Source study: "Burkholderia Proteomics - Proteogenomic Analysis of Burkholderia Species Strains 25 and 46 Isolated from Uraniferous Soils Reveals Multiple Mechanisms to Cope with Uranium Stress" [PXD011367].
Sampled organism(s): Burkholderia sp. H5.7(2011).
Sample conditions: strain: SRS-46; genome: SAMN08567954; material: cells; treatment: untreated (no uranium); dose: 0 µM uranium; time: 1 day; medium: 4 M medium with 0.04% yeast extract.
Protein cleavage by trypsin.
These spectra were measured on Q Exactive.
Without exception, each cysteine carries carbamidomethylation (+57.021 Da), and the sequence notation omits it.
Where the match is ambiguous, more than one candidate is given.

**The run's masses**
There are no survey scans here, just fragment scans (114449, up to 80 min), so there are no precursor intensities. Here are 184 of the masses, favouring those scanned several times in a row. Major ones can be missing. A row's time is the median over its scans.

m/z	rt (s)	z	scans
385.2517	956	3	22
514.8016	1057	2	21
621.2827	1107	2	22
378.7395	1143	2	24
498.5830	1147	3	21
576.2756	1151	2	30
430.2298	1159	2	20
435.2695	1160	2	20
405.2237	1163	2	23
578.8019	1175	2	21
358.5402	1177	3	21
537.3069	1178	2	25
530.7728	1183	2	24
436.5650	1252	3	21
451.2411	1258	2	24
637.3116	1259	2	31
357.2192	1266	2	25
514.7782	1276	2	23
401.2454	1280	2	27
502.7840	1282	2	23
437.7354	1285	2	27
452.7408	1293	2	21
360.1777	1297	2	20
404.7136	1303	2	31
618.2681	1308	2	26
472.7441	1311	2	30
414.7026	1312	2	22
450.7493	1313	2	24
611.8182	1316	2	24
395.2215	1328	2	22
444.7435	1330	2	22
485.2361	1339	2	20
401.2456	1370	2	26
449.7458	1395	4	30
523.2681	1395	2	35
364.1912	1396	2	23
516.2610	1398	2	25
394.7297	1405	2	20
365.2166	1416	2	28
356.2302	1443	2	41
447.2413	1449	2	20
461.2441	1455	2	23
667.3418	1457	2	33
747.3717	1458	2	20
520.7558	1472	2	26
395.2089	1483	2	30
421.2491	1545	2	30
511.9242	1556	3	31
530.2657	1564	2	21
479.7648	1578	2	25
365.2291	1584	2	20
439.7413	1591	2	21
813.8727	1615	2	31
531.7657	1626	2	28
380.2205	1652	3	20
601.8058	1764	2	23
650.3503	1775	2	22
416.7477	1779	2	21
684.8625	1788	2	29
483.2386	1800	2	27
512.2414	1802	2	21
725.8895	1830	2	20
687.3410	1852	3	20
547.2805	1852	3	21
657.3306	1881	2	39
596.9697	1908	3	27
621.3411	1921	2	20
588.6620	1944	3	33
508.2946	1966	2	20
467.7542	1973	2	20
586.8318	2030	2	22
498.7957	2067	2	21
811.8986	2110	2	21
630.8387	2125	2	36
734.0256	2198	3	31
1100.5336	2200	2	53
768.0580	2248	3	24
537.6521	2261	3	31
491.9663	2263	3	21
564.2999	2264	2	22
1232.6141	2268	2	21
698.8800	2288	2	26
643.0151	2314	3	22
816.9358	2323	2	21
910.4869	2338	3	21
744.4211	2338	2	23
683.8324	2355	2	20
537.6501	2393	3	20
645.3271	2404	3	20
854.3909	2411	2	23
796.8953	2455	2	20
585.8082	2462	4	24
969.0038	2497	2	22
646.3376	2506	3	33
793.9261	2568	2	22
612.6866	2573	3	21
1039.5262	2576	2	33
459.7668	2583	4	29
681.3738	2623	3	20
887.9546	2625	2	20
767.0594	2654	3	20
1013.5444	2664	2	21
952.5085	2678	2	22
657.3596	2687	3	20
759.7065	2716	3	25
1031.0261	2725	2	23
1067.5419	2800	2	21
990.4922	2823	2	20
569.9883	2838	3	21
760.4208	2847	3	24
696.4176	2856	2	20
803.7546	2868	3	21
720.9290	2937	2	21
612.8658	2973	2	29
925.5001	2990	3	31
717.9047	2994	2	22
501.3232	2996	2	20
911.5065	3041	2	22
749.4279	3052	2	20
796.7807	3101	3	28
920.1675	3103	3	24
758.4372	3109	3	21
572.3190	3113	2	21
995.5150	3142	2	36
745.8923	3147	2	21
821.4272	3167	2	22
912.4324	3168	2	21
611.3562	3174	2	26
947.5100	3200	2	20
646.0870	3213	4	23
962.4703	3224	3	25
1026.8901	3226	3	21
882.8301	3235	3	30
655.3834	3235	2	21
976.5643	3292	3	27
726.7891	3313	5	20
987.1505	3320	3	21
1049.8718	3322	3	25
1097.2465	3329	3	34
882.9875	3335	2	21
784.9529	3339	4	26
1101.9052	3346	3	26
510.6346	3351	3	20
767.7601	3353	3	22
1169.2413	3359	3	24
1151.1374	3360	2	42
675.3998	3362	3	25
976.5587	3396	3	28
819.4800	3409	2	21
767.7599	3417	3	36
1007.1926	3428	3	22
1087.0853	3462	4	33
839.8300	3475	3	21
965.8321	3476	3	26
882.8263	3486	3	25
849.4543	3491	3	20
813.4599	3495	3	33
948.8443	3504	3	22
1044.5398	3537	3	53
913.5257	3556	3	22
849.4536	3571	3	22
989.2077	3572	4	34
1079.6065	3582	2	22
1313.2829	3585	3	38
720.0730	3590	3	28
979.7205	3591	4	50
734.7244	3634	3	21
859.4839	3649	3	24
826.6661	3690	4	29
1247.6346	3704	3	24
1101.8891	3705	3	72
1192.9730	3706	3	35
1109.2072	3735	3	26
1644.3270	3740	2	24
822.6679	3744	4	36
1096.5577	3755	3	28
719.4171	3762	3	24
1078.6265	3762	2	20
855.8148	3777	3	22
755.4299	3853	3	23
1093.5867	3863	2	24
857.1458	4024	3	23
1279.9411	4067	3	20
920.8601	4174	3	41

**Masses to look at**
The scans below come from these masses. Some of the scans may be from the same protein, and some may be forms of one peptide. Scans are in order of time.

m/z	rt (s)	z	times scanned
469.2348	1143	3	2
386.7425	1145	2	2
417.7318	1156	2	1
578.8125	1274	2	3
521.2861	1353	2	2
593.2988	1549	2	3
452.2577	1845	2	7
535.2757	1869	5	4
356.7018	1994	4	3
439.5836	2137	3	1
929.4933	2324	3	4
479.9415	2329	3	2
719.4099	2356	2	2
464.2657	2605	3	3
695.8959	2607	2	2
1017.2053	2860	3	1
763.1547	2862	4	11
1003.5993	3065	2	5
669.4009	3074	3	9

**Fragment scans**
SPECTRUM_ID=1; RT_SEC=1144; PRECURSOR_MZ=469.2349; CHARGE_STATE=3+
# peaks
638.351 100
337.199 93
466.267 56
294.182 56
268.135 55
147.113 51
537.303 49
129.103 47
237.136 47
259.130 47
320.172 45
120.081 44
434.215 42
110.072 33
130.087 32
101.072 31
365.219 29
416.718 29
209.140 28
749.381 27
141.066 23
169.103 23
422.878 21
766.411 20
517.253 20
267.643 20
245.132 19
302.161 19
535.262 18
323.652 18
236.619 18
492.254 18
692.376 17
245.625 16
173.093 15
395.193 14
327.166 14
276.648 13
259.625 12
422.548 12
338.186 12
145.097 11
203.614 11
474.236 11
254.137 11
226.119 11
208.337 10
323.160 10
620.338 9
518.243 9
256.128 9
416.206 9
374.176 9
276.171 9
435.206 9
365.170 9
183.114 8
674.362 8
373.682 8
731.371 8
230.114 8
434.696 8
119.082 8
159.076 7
Top hit: unidentified

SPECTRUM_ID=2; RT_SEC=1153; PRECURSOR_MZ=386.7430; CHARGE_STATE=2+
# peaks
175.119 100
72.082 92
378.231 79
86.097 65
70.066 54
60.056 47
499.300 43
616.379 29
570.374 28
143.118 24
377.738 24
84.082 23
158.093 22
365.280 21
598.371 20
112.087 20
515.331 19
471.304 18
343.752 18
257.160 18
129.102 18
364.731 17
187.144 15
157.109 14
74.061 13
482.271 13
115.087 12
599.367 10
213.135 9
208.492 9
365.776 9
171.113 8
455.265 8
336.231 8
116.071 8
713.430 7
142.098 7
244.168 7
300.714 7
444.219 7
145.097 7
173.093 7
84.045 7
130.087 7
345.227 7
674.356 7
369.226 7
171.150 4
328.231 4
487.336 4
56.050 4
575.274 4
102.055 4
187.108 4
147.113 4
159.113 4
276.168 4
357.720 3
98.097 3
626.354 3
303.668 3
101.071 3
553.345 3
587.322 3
Top hit: unidentified

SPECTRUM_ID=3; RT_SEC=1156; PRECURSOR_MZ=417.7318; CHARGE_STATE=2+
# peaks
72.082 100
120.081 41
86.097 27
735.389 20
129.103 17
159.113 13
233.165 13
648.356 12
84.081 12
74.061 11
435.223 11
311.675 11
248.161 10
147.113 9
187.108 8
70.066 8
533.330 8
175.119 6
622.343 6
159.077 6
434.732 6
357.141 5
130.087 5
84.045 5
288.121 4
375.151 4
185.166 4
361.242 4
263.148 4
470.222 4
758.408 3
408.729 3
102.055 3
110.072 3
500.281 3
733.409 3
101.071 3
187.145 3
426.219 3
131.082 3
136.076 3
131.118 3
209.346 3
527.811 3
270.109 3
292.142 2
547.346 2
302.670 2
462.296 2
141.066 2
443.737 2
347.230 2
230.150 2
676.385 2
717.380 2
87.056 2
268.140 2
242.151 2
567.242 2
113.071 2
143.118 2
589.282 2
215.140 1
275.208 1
Top hit: VSDATITK - very strong
Annotation:
147.11  y1+
248.16  y2+
361.24  y3+
462.30  y4+
533.33  y5+
648.36  y6+
735.39  y7+
187.11  b2+
129.10  y1-H2O+
130.09  y1-NH3+
230.15  y2-H2O+
717.38  y7-H2O+
159.11  a2+
408.73  p-H2O++
187.15  int. TI-CO
215.14  int. TI
270.11  int. DAT-H2O
288.12  int. DAT
375.15  int. SDAT
72.08  Imm-V
74.06  Imm-T
84.08  Imm-K-NH3
86.10  Imm-L/I

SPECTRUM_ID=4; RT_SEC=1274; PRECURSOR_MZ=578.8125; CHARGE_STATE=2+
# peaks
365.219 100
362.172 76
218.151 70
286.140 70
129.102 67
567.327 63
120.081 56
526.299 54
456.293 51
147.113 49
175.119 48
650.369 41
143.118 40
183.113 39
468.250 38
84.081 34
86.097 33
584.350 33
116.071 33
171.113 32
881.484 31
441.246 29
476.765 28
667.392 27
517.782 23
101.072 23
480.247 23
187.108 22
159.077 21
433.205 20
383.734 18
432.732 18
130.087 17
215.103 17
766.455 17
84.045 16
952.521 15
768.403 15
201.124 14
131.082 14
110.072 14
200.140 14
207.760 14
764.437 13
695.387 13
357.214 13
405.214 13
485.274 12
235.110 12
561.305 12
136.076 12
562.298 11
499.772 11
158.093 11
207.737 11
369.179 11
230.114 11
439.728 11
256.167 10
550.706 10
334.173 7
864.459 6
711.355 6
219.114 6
Top hit: SAAYAGRYVAK - strong
Annotation:
147.11  y1+
218.15  y2+
764.44  y7+
499.77  y9++
159.08  b2+
230.11  b3+
129.10  y1-H2O+
130.09  y1-NH3+
200.14  y2-H2O+
201.12  y2-NH3+
131.08  a2+
84.08  Imm-K-NH3
136.08  Imm-Y

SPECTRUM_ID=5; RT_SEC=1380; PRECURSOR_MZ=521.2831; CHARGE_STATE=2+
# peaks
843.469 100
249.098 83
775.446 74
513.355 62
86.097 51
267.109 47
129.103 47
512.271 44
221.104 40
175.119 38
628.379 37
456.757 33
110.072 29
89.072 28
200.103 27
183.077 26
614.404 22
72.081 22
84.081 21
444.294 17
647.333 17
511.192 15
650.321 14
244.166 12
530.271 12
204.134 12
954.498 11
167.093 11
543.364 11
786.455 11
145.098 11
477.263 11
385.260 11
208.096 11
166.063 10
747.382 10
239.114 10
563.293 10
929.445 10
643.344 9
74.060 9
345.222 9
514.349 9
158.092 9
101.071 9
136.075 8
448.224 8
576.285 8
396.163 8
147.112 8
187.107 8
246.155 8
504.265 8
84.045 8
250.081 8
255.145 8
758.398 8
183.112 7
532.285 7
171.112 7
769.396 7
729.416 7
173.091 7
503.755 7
Top hit: EHFDLRPK - very strong
Annotation:
147.11  y1+
244.17  y2+
513.36  y4+
628.38  y5+
775.45  y6+
456.76  y7++
267.11  b2+
448.22  b7++
129.10  y1-H2O+
249.10  b2-H2O+
396.16  b3-H2O+
511.19  b4-H2O+
239.11  a2+
512.27  p-H2O++
532.29  int. FDLR
84.05  Imm-E-H2O
84.08  Imm-K-NH3
86.10  Imm-L/I
110.07  Imm-H
Probable co-eluting peptide: AQGGDAVVVAR, charge 2, m/z 521.79; its peaks: y1+ 175.12, b2+ 200.10, y2+ 246.16, y3+ 345.22, y4+ 444.29, y5+ 543.36, y6+ 614.40, y9+ 843.47

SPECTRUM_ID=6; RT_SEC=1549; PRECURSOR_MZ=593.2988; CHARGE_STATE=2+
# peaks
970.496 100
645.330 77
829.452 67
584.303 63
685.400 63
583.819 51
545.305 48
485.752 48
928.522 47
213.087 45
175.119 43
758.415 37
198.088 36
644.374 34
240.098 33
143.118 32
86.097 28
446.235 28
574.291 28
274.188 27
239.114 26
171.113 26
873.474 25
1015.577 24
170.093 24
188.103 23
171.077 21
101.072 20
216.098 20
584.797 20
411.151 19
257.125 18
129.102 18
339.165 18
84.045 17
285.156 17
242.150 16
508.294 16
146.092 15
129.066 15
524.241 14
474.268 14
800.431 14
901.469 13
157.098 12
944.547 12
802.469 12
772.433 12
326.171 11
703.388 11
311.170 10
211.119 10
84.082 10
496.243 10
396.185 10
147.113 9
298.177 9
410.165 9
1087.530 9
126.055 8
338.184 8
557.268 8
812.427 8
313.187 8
Top hit: QSPDIAQGVDR - very strong
Annotation:
175.12  y1+
446.24  y4+
574.29  y5+
645.33  y6+
758.42  y7+
970.50  y9+
485.75  y9++
216.10  b2+
557.27  y5-NH3+
198.09  b2-H2O+
410.17  b4-H2O+
411.15  b4-NH3+
101.07  a1+
188.10  a2+
285.16  a3+
313.19  int. IAQ
326.17  int. PDI
84.05  Imm-Q-NH3
86.10  Imm-L/I
Probable co-eluting peptide: QQVGQVAAEVR, charge 2, m/z 592.82; its peaks: b2+ 257.13, y2+ 274.19, y4+ 474.27, y5+ 545.31, y6+ 644.37, y7+ 772.43, y8+ 829.45, y9+ 928.52

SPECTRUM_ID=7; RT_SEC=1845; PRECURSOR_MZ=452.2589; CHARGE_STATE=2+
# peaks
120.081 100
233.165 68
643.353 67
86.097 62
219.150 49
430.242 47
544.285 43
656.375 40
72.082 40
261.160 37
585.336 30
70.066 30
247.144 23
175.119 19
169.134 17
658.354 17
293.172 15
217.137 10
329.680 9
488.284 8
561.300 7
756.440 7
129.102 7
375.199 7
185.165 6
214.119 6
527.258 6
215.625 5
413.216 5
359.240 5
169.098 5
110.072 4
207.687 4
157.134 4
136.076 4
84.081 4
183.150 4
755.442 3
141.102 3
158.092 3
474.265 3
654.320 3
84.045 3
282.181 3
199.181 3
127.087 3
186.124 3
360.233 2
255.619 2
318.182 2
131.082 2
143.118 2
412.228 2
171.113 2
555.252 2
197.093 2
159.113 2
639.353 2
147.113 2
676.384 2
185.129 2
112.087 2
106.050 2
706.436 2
Top hit: FLVNPTGR - very strong
Annotation:
175.12  y1+
430.24  y4+
215.63  y4++
544.29  y5+
643.35  y6+
756.44  y7+
261.16  b2+
360.23  b3+
158.09  y1-NH3+
412.23  y4-H2O+
413.22  y4-NH3+
527.26  y5-NH3+
233.17  a2+
186.12  int. VN-CO
214.12  int. VN
70.07  Imm-P
72.08  Imm-V
86.10  Imm-L/I
112.09  Imm-R-NH3
120.08  Imm-F

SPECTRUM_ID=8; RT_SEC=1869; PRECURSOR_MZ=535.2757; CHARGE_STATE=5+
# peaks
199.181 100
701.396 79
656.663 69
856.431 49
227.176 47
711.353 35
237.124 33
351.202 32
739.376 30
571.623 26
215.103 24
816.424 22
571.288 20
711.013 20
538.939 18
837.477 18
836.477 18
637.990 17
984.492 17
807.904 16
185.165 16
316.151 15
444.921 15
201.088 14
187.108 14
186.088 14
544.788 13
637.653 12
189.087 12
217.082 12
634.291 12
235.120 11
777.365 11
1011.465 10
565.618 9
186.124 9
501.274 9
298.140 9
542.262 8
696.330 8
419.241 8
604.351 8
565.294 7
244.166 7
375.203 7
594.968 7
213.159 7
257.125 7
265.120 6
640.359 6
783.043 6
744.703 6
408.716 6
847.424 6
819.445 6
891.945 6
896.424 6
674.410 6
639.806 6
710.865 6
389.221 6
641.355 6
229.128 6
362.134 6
Top hit: IIVDTYGGAAPHGGGAFSGKDPSKVDR - very strong
Annotation:
701.40  y6+
351.20  y6++
816.42  y7+
408.72  y7++
501.27  y9++
544.79  y10++
710.87  y14++
739.38  y15++
807.90  y16++
538.94  y16+++
856.43  y17++
571.29  y17+++
891.95  y18++
594.97  y18+++
637.65  y20+++
984.49  y21++
656.66  y21+++
711.01  y22+++
744.70  y23+++
783.04  y24+++
227.18  b2+
847.42  y17-H2O++
199.18  a2+
185.17  int. IV-CO
186.09  int. GGA
186.12  int. GK
187.11  int. VD-CO
189.09  int. DT-CO
213.16  int. IV
215.10  int. VD
217.08  int. DT
235.12  int. PH
237.12  int. TY-CO
257.13  int. GGAA
265.12  int. TY
298.14  int. VDT-H2O
316.15  int. VDT
571.62  y17+++ iso1
637.99  y20+++ iso1
711.35  y22+++ iso1

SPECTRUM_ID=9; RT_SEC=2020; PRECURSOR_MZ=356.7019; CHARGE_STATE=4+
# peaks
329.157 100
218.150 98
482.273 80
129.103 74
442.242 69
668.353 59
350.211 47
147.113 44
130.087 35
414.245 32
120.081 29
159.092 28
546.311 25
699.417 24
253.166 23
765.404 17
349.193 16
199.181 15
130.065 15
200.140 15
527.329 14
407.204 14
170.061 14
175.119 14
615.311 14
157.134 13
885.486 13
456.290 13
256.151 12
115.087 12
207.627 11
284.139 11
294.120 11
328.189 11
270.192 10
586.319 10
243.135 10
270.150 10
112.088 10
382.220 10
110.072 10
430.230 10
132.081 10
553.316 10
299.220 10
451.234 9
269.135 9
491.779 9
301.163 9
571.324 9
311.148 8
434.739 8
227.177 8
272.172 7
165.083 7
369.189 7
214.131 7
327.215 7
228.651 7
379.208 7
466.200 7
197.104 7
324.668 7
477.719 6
Top hit: DGRLPWLRPDAK - very strong
Annotation:
147.11  y1+
218.15  y2+
430.23  y4+
699.42  y6+
350.21  y6++
491.78  y8++
328.19  y8+++
329.16  b3+
165.08  b3++
442.24  b4+
270.15  b5++
546.31  b9++
129.10  y1-H2O+
130.09  y1-NH3+
200.14  y2-H2O+
434.74  y7-NH3++
311.15  b3-H2O+
301.16  a3+
414.25  a4+
214.13  int. GR
270.19  int. RL
284.14  int. PW
327.22  int. GRL
369.19  int. RPD
482.27  int. LRPD
765.40  int. PWLRPD
112.09  Imm-R-NH3
159.09  Imm-W

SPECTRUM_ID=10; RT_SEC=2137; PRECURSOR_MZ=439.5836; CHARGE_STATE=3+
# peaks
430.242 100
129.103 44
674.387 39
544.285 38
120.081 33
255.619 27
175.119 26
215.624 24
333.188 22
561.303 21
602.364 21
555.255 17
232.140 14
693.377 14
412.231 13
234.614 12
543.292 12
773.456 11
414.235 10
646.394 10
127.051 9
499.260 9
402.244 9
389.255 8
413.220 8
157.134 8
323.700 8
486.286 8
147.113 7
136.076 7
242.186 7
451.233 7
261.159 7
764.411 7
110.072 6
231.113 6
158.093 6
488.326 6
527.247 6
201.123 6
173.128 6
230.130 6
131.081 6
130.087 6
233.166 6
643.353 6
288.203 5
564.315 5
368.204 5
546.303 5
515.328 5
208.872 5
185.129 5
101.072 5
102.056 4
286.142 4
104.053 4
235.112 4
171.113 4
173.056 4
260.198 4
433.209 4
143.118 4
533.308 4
Relative to scan 7, this peptide measures about 413.23 Da heavier. The peaks in common include scan 7's y1+, y4+, y4++, y5+ and y6+. Moved by the same mass: that scan's b2+ to 674.39 (b6+ here), b3+ to 773.46 (b7+ here).
Top hit: GDIKFLVNPTGR - very strong
Annotation:
175.12  y1+
232.14  y2+
333.19  y3+
430.24  y4+
215.62  y4++
544.29  y5+
643.35  y6+
173.06  b2+
286.14  b3+
414.24  b4+
561.30  b5+
674.39  b6+
773.46  b7+
158.09  y1-NH3+
412.23  y4-H2O+
533.31  a5+
646.39  a6+
233.17  int. FL-CO
242.19  int. IK
261.16  int. FL
389.26  int. IKF
488.33  int. KFLV
120.08  Imm-F

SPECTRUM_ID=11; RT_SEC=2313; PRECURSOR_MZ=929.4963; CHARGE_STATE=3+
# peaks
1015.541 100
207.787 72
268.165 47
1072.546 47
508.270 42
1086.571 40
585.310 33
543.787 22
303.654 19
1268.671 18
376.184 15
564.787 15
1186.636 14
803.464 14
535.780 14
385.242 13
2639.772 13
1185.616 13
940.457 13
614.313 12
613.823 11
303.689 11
Top hit: unassigned

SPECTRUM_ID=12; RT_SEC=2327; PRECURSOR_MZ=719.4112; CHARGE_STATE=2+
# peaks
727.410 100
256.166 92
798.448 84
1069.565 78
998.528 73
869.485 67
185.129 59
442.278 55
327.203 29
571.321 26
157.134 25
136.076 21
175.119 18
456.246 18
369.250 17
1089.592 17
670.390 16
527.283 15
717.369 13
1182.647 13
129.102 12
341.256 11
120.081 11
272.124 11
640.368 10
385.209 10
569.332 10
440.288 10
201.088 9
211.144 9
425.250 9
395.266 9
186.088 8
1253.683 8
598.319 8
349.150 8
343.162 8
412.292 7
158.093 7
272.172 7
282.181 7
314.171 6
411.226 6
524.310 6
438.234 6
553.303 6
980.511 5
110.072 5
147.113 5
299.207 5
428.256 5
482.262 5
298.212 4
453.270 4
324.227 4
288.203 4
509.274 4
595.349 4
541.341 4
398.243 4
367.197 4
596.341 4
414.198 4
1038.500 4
Top hit: ALALAEAAGVEPAVR - very strong
Annotation:
175.12  y1+
442.28  y4+
571.32  y5+
670.39  y6+
727.41  y7+
798.45  y8+
869.49  y9+
998.53  y10+
1069.57  y11+
1182.65  y12+
1253.68  y13+
185.13  b2+
256.17  b3+
369.25  b4+
440.29  b5+
569.33  b6+
640.37  b7+
158.09  y1-NH3+
425.25  y4-NH3+
980.51  y10-H2O+
157.13  a2+
341.26  a4+
412.29  a5+
201.09  int. AE
272.12  int. AEA
298.21  int. LAL
314.17  int. LAE
343.16  int. AEAA
385.21  int. ALAE

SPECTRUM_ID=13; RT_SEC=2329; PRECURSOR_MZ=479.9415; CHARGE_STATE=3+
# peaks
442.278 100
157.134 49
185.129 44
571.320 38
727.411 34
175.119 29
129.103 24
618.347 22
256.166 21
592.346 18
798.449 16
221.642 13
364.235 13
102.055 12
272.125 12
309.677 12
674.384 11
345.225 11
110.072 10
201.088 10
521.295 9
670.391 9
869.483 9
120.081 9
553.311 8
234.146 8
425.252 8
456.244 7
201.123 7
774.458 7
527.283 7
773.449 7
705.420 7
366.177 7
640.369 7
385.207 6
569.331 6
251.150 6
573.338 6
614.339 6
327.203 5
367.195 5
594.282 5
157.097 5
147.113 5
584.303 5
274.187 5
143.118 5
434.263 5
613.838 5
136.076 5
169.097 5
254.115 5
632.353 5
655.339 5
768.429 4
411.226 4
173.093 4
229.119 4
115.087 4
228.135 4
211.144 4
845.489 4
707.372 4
The same neutral mass as scan 12, at another charge and at about the same time. Shared peaks include that scan's b7+, y1+, y4+, y5+, y6+, y7+, y8+ and y9+.
Top hit: ALALAEAAGVEPAVR - very strong
Annotation:
175.12  y1+
274.19  y2+
345.23  y3+
442.28  y4+
221.64  y4++
571.32  y5+
670.39  y6+
727.41  y7+
798.45  y8+
869.48  y9+
185.13  b2+
256.17  b3+
569.33  b6+
640.37  b7+
768.43  b9+
425.25  y4-NH3+
553.31  y5-H2O+
618.35  y13-H2O++
157.13  a2+
129.10  int. GV-CO
157.10  int. GV
169.10  int. PA
173.09  int. AE-CO
201.09  int. AE
201.12  int. VE-CO
228.14  int. AGV
229.12  int. VE
254.12  int. AEA-H2O
272.13  int. AEA
385.21  int. ALAE
102.06  Imm-E

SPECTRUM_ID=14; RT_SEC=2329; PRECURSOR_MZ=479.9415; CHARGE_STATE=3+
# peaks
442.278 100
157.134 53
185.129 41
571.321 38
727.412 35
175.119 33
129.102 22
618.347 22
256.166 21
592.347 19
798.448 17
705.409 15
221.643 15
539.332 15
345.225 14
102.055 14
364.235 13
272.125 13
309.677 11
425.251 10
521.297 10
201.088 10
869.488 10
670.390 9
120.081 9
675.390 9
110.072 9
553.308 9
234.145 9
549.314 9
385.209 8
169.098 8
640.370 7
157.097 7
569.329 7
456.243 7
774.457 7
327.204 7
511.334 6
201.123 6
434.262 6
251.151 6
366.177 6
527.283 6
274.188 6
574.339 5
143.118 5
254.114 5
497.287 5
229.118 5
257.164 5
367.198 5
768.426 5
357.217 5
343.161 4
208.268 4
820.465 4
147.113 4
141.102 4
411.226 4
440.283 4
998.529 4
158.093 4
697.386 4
Same precursor as scan 13 and at about the same time. The peaks in common include scan 13's y3+, y4+, y4++, y5+, y6+, y7+, y8+ and y9+.
Top hit: ALALAEAAGVEPAVR - very strong
Annotation:
175.12  y1+
274.19  y2+
345.23  y3+
442.28  y4+
221.64  y4++
571.32  y5+
670.39  y6+
727.41  y7+
798.45  y8+
869.49  y9+
998.53  y10+
185.13  b2+
256.17  b3+
440.28  b5+
569.33  b6+
640.37  b7+
768.43  b9+
158.09  y1-NH3+
257.16  y2-NH3+
425.25  y4-NH3+
553.31  y5-H2O+
618.35  y13-H2O++
157.13  a2+
129.10  int. GV-CO
141.10  int. PA-CO
157.10  int. GV
169.10  int. PA
201.09  int. AE
201.12  int. VE-CO
229.12  int. VE
254.11  int. AEA-H2O
272.13  int. AEA
343.16  int. AEAA
385.21  int. ALAE
102.06  Imm-E

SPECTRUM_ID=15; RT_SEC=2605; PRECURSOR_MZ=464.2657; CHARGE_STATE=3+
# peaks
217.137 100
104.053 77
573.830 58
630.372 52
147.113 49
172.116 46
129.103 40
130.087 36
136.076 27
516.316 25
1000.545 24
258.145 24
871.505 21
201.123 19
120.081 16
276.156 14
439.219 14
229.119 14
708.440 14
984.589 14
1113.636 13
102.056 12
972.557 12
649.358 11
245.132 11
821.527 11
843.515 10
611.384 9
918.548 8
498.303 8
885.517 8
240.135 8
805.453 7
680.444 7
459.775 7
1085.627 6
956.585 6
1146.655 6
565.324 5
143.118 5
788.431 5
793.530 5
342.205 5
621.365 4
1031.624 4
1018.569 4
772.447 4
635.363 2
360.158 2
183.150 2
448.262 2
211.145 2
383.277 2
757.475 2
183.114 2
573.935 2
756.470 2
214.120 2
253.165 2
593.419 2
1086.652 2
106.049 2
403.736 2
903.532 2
Top hit: MLDLLRPIYEK - very strong
Annotation:
147.11  y1+
276.16  y2+
439.22  y3+
649.36  y5+
805.45  y6+
918.55  y7+
459.78  y7++
1031.62  y8+
516.32  y8++
1146.66  y9+
573.83  y9++
630.37  y10++
245.13  b2+
360.16  b3+
129.10  y1-H2O+
130.09  y1-NH3+
258.15  y2-H2O+
788.43  y6-NH3+
565.32  y9-NH3++
621.37  y10-H2O++
217.14  a2+
183.15  int. PI-CO
201.12  int. LD-CO
211.15  int. PI
229.12  int. LD
342.21  int. LDL
383.28  int. LLR
498.30  int. DLLR
102.06  Imm-E
104.05  Imm-M
136.08  Imm-Y

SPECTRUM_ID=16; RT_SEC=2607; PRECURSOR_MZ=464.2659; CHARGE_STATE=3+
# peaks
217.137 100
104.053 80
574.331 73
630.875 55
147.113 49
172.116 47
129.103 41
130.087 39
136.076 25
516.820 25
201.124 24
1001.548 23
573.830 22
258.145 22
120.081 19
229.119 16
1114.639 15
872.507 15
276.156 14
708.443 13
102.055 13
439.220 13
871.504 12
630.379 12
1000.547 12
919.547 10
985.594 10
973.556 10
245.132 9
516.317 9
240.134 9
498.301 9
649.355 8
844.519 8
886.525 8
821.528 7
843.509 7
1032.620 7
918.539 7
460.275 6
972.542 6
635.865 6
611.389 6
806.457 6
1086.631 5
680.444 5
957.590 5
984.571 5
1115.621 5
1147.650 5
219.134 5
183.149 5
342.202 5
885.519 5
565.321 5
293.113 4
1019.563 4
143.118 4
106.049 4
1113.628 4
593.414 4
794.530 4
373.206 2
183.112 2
Same precursor as scan 15 and at about the same time. Shared peaks include that scan's y1+, y2+, y3+, y5+, y7+, y8++, y9++ and y10++.
Top hit: MLDLLRPIYEK - very strong
Annotation:
147.11  y1+
276.16  y2+
439.22  y3+
649.36  y5+
918.54  y7+
516.32  y8++
573.83  y9++
630.38  y10++
245.13  b2+
1115.62  b9+
129.10  y1-H2O+
130.09  y1-NH3+
258.15  y2-H2O+
565.32  y9-NH3++
217.14  a2+
201.12  int. LD-CO
229.12  int. LD
293.11  int. YE
342.20  int. LDL
498.30  int. DLLR
102.06  Imm-E
104.05  Imm-M
136.08  Imm-Y

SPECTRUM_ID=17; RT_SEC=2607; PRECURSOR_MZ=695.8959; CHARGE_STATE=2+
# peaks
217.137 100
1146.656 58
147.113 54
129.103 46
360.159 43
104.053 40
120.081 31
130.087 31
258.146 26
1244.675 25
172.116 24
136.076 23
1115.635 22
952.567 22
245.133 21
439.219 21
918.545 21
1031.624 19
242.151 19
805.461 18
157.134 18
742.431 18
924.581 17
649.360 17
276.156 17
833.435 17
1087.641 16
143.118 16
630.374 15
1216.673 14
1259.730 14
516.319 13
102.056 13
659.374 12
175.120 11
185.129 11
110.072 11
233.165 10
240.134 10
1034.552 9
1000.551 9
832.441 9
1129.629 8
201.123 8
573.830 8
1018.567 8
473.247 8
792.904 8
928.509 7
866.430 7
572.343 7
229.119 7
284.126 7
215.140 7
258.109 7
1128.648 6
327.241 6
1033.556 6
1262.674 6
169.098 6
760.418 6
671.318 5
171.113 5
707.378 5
Same neutral mass as scan 16, in a different charge state and at about the same time. The peaks in common include that scan's y1+, y2+, y3+, y5+, y7+, y8++, y9++ and y10++.
Top hit: MLDLLRPIYEK - very strong
Annotation:
147.11  y1+
276.16  y2+
439.22  y3+
649.36  y5+
805.46  y6+
918.55  y7+
1031.62  y8+
516.32  y8++
1146.66  y9+
573.83  y9++
1259.73  y10+
630.37  y10++
245.13  b2+
360.16  b3+
473.25  b4+
742.43  b6+
952.57  b8+
1115.64  b9+
1244.68  b10+
129.10  y1-H2O+
130.09  y1-NH3+
258.15  y2-H2O+
1128.65  y9-H2O+
1129.63  y9-NH3+
217.14  a2+
1087.64  a9+
1216.67  a10+
201.12  int. LD-CO
229.12  int. LD
102.06  Imm-E
104.05  Imm-M
136.08  Imm-Y

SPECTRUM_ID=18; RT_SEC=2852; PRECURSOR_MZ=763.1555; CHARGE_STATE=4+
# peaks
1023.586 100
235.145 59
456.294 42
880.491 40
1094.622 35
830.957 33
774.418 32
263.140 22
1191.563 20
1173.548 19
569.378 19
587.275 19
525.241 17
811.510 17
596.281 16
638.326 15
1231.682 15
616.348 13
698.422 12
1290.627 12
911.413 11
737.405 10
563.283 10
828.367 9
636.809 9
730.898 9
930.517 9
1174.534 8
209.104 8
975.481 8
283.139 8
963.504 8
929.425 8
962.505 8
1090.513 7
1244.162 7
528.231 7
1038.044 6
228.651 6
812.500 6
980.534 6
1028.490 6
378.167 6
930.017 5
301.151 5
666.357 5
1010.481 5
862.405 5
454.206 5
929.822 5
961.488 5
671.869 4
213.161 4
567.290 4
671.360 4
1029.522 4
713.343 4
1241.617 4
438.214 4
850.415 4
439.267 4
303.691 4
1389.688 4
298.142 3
Top hit: YVDGKPDSIDTVVLSTQHAPDIELPALR - very strong
Annotation:
456.29  y4+
228.65  y4++
569.38  y5+
698.42  y6+
811.51  y7+
1023.59  y9+
1094.62  y10+
1231.68  y11+
616.35  y11++
730.90  y13++
774.42  y14++
830.96  y15++
880.49  y16++
930.02  y17++
1244.16  y23++
929.82  y26+++
263.14  b2+
378.17  b3+
563.28  b5+
975.48  b9+
1090.51  b10+
1191.56  b11+
596.28  b11++
1290.63  b12+
1389.69  b13+
439.27  y4-NH3+
1173.55  b11-H2O+
1174.53  b11-NH3+
587.28  b11-H2O++
636.81  b12-H2O++
235.15  a2+
209.10  int. HA
213.16  int. VL
301.15  int. DGK
438.21  int. TQHA
454.21  int. STQH
528.23  int. PDSID
930.52  y17++ iso1

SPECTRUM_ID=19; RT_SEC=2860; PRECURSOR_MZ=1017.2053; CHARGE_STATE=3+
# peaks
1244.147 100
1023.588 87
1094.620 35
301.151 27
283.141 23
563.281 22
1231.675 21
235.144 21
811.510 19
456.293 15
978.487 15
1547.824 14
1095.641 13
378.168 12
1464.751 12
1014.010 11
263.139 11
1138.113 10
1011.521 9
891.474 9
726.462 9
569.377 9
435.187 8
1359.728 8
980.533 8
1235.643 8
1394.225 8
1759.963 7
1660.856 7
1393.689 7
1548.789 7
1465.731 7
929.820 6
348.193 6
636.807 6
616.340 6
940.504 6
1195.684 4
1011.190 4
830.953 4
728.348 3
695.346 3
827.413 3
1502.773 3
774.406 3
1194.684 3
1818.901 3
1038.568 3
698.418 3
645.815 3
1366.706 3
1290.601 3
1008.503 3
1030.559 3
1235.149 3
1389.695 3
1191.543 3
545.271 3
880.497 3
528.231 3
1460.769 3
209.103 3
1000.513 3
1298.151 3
Same neutral mass as scan 18, in a different charge state and at about the same time. The peaks in common include that scan's y10+, y11+, y11++, y14++, y15++, y16++, y23++ and y26+++.
Top hit: YVDGKPDSIDTVVLSTQHAPDIELPALR - very strong
Annotation:
456.29  y4+
569.38  y5+
698.42  y6+
811.51  y7+
1023.59  y9+
1094.62  y10+
1231.68  y11+
616.34  y11++
1359.73  y12+
1460.77  y13+
1547.82  y14+
774.41  y14++
830.95  y15++
1759.96  y16+
880.50  y16++
980.53  y18++
1138.11  y21++
1244.15  y23++
891.47  y25+++
1394.23  y26++
929.82  y26+++
263.14  b2+
378.17  b3+
435.19  b4+
563.28  b5+
1191.54  b11+
1290.60  b12+
645.82  b12++
1389.70  b13+
695.35  b13++
1502.77  b14+
1818.90  b17+
978.49  b18++
1014.01  b19++
1235.15  y23-H2O++
1235.64  y23-NH3++
545.27  b5-H2O+
636.81  b12-H2O++
235.14  a2+
1011.19  p-H2O+++
1011.52  p-NH3+++
209.10  int. HA
301.15  int. DGK
528.23  int. PDSID

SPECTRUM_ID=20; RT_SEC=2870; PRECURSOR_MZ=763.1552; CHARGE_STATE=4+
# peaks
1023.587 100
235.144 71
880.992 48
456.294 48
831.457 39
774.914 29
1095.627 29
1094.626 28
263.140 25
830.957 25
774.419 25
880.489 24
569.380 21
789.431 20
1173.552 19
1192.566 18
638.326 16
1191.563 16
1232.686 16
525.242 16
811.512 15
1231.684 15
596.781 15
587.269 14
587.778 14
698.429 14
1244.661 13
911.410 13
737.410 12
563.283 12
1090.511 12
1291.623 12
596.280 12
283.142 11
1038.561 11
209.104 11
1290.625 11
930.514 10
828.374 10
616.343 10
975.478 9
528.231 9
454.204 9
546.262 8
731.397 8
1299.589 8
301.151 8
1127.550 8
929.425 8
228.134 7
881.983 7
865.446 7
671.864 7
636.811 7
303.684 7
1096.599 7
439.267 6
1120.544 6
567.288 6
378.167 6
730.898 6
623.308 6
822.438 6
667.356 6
The same precursor as scan 18 and at about the same time. The peaks in common include scan 18's y9+, y10+, y11+, y11++, y13++, y14++, y15++ and y16++.
Top hit: YVDGKPDSIDTVVLSTQHAPDIELPALR - very strong
Annotation:
456.29  y4+
569.38  y5+
698.43  y6+
811.51  y7+
1023.59  y9+
1094.63  y10+
1231.68  y11+
616.34  y11++
730.90  y13++
774.42  y14++
830.96  y15++
880.49  y16++
263.14  b2+
378.17  b3+
563.28  b5+
975.48  b9+
1090.51  b10+
1191.56  b11+
596.28  b11++
1290.63  b12+
865.45  b24+++
439.27  y4-NH3+
671.86  y12-NH3++
822.44  y15-NH3++
546.26  b5-NH3+
1173.55  b11-H2O+
587.27  b11-H2O++
636.81  b12-H2O++
235.14  a2+
209.10  int. HA
301.15  int. DGK
454.20  int. STQH
528.23  int. PDSID
596.78  b11++ iso1
731.40  y13++ iso1
831.46  y15++ iso1
880.99  y16++ iso1
1095.63  y10+ iso1
1192.57  b11+ iso1
1232.69  y11+ iso1
1291.62  b12+ iso1

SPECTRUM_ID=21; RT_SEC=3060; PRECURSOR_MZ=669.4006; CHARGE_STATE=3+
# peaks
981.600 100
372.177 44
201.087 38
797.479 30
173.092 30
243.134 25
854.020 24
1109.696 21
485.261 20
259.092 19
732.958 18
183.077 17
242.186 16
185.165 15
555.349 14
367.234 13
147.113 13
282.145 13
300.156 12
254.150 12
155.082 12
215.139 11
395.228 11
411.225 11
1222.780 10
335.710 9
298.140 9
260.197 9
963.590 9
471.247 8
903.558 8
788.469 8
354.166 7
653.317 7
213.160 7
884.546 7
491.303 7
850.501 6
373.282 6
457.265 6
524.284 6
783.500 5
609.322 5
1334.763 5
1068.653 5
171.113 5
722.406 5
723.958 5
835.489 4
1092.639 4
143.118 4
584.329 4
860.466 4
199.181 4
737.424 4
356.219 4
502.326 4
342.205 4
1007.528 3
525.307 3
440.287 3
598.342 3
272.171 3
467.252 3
Top hit: EAVIEEIIKPTLPAELIK - very strong
Annotation:
147.11  y1+
260.20  y2+
373.28  y3+
502.33  y4+
335.71  y6++
783.50  y7+
884.55  y8+
981.60  y9+
491.30  y9++
1109.70  y10+
555.35  y10++
1222.78  y11+
732.96  y13++
797.48  y14++
854.02  y15++
903.56  y16++
201.09  b2+
300.16  b3+
242.19  y2-H2O+
963.59  y9-H2O+
723.96  y13-H2O++
788.47  y14-H2O++
183.08  b2-H2O+
282.15  b3-H2O+
395.23  b4-H2O+
653.32  b6-H2O+
173.09  a2+
143.12  int. AV-CO
171.11  int. AV
185.17  int. VI-CO
213.16  int. VI
215.14  int. TL
243.13  int. IE
259.09  int. EE
298.14  int. PAE
342.21  int. VIE
354.17  int. IEE-H2O
356.22  int. EII
372.18  int. IEE
411.23  int. LPAE
440.29  int. IKPT
471.25  int. VIEE
485.26  int. IEEI
609.32  int. PTLPAE

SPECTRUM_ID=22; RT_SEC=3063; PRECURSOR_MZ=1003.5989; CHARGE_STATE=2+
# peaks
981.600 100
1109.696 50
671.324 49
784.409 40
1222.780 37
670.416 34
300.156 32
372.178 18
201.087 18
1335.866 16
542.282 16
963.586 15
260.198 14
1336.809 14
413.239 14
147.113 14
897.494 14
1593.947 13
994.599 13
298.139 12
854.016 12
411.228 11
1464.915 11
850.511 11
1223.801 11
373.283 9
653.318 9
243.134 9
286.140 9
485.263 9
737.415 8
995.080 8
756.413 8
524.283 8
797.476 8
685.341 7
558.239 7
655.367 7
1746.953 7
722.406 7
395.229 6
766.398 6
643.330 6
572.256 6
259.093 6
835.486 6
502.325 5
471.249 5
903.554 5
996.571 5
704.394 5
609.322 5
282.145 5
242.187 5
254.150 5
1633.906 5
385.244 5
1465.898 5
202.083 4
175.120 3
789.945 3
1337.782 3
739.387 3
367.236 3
Same neutral mass as scan 21, at another charge and at about the same time. The peaks in common include scan 21's y3+, y4+, y9+, y10+, y11+, y14++, y15++ and y16++.
Top hit: EAVIEEIIKPTLPAELIK - very strong
Annotation:
147.11  y1+
260.20  y2+
373.28  y3+
502.33  y4+
670.42  y6+
981.60  y9+
1109.70  y10+
1222.78  y11+
1335.87  y12+
1464.92  y13+
1593.95  y14+
797.48  y14++
854.02  y15++
903.55  y16++
201.09  b2+
300.16  b3+
413.24  b4+
542.28  b5+
671.32  b6+
784.41  b7+
897.49  b8+
1633.91  b15+
242.19  y2-H2O+
963.59  y9-H2O+
282.15  b3-H2O+
395.23  b4-H2O+
653.32  b6-H2O+
766.40  b7-H2O+
385.24  a4+
643.33  a6+
756.41  a7+
995.08  p-NH3++
243.13  int. IE
259.09  int. EE
298.14  int. PAE
372.18  int. IEE
471.25  int. VIEE
485.26  int. IEEI
609.32  int. PTLPAE

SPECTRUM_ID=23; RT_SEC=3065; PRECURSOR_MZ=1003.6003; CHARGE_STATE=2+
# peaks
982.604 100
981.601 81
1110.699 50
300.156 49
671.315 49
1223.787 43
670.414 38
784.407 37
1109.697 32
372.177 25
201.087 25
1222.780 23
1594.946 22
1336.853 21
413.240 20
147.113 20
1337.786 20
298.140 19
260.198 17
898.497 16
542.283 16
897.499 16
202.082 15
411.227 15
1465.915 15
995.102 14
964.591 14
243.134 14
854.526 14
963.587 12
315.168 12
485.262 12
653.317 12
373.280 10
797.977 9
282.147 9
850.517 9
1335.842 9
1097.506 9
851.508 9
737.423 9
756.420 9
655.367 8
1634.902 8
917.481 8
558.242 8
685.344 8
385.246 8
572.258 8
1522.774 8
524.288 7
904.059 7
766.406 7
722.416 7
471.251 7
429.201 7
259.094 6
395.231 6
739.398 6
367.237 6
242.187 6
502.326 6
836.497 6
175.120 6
Same precursor as scan 22 and at about the same time. The peaks in common include that scan's y1+, y2+, y3+, y4+, y6+, y9+, y10+ and y11+.
Top hit: EAVIEEIIKPTLPAELIK - very strong
Annotation:
147.11  y1+
260.20  y2+
373.28  y3+
502.33  y4+
670.41  y6+
981.60  y9+
1109.70  y10+
1222.78  y11+
201.09  b2+
300.16  b3+
413.24  b4+
542.28  b5+
784.41  b7+
897.50  b8+
242.19  y2-H2O+
963.59  y9-H2O+
282.15  b3-H2O+
395.23  b4-H2O+
653.32  b6-H2O+
766.41  b7-H2O+
385.25  a4+
756.42  a7+
243.13  int. IE
259.09  int. EE
298.14  int. PAE
372.18  int. IEE
411.23  int. LPAE
485.26  int. IEEI
898.50  b8+ iso1
964.59  y9-H2O+ iso1
982.60  y9+ iso1

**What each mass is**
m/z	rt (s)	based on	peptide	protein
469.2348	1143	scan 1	unassigned	-
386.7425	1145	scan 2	unassigned	-
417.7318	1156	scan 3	VSDATITK	metK
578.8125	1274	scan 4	SAAYAGRYVAK	metK
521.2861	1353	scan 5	EHFDLRPK	metK
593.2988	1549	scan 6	QSPDIAQGVDR	metK
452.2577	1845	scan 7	FLVNPTGR	metK
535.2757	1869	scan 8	IIVDTYGGAAPHGGGAFSGKDPSKVDR	metK
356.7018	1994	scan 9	DGRLPWLRPDAK	metK
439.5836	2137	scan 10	GDIKFLVNPTGR	metK
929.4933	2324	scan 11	unassigned	-
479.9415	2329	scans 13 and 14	ALALAEAAGVEPAVR	metK
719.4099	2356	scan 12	ALALAEAAGVEPAVR	metK
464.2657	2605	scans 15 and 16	MLDLLRPIYEK	metK
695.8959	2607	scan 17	MLDLLRPIYEK	metK
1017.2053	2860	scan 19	YVDGKPDSIDTVVLSTQHAPDIELPALR	metK
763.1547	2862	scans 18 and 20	YVDGKPDSIDTVVLSTQHAPDIELPALR	metK
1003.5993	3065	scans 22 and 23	EAVIEEIIKPTLPAELIK	metK
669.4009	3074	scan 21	EAVIEEIIKPTLPAELIK	metK

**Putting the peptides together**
- Scans 3, 4, 5, 6, 7, 8, 9, 10, 12, 13, 14, 15, 16, 17, 18, 19, 20, 21, 22 and 23: 12 peptides of S-adenosylmethionine synthase (metK, A0AB73FU94, Burkholderia ubonensis). These scans cover residues 100-110, 158-169, 176-233, 250-287, 324-331, 335-342, 347-357 and 379-393 of its 395 residues.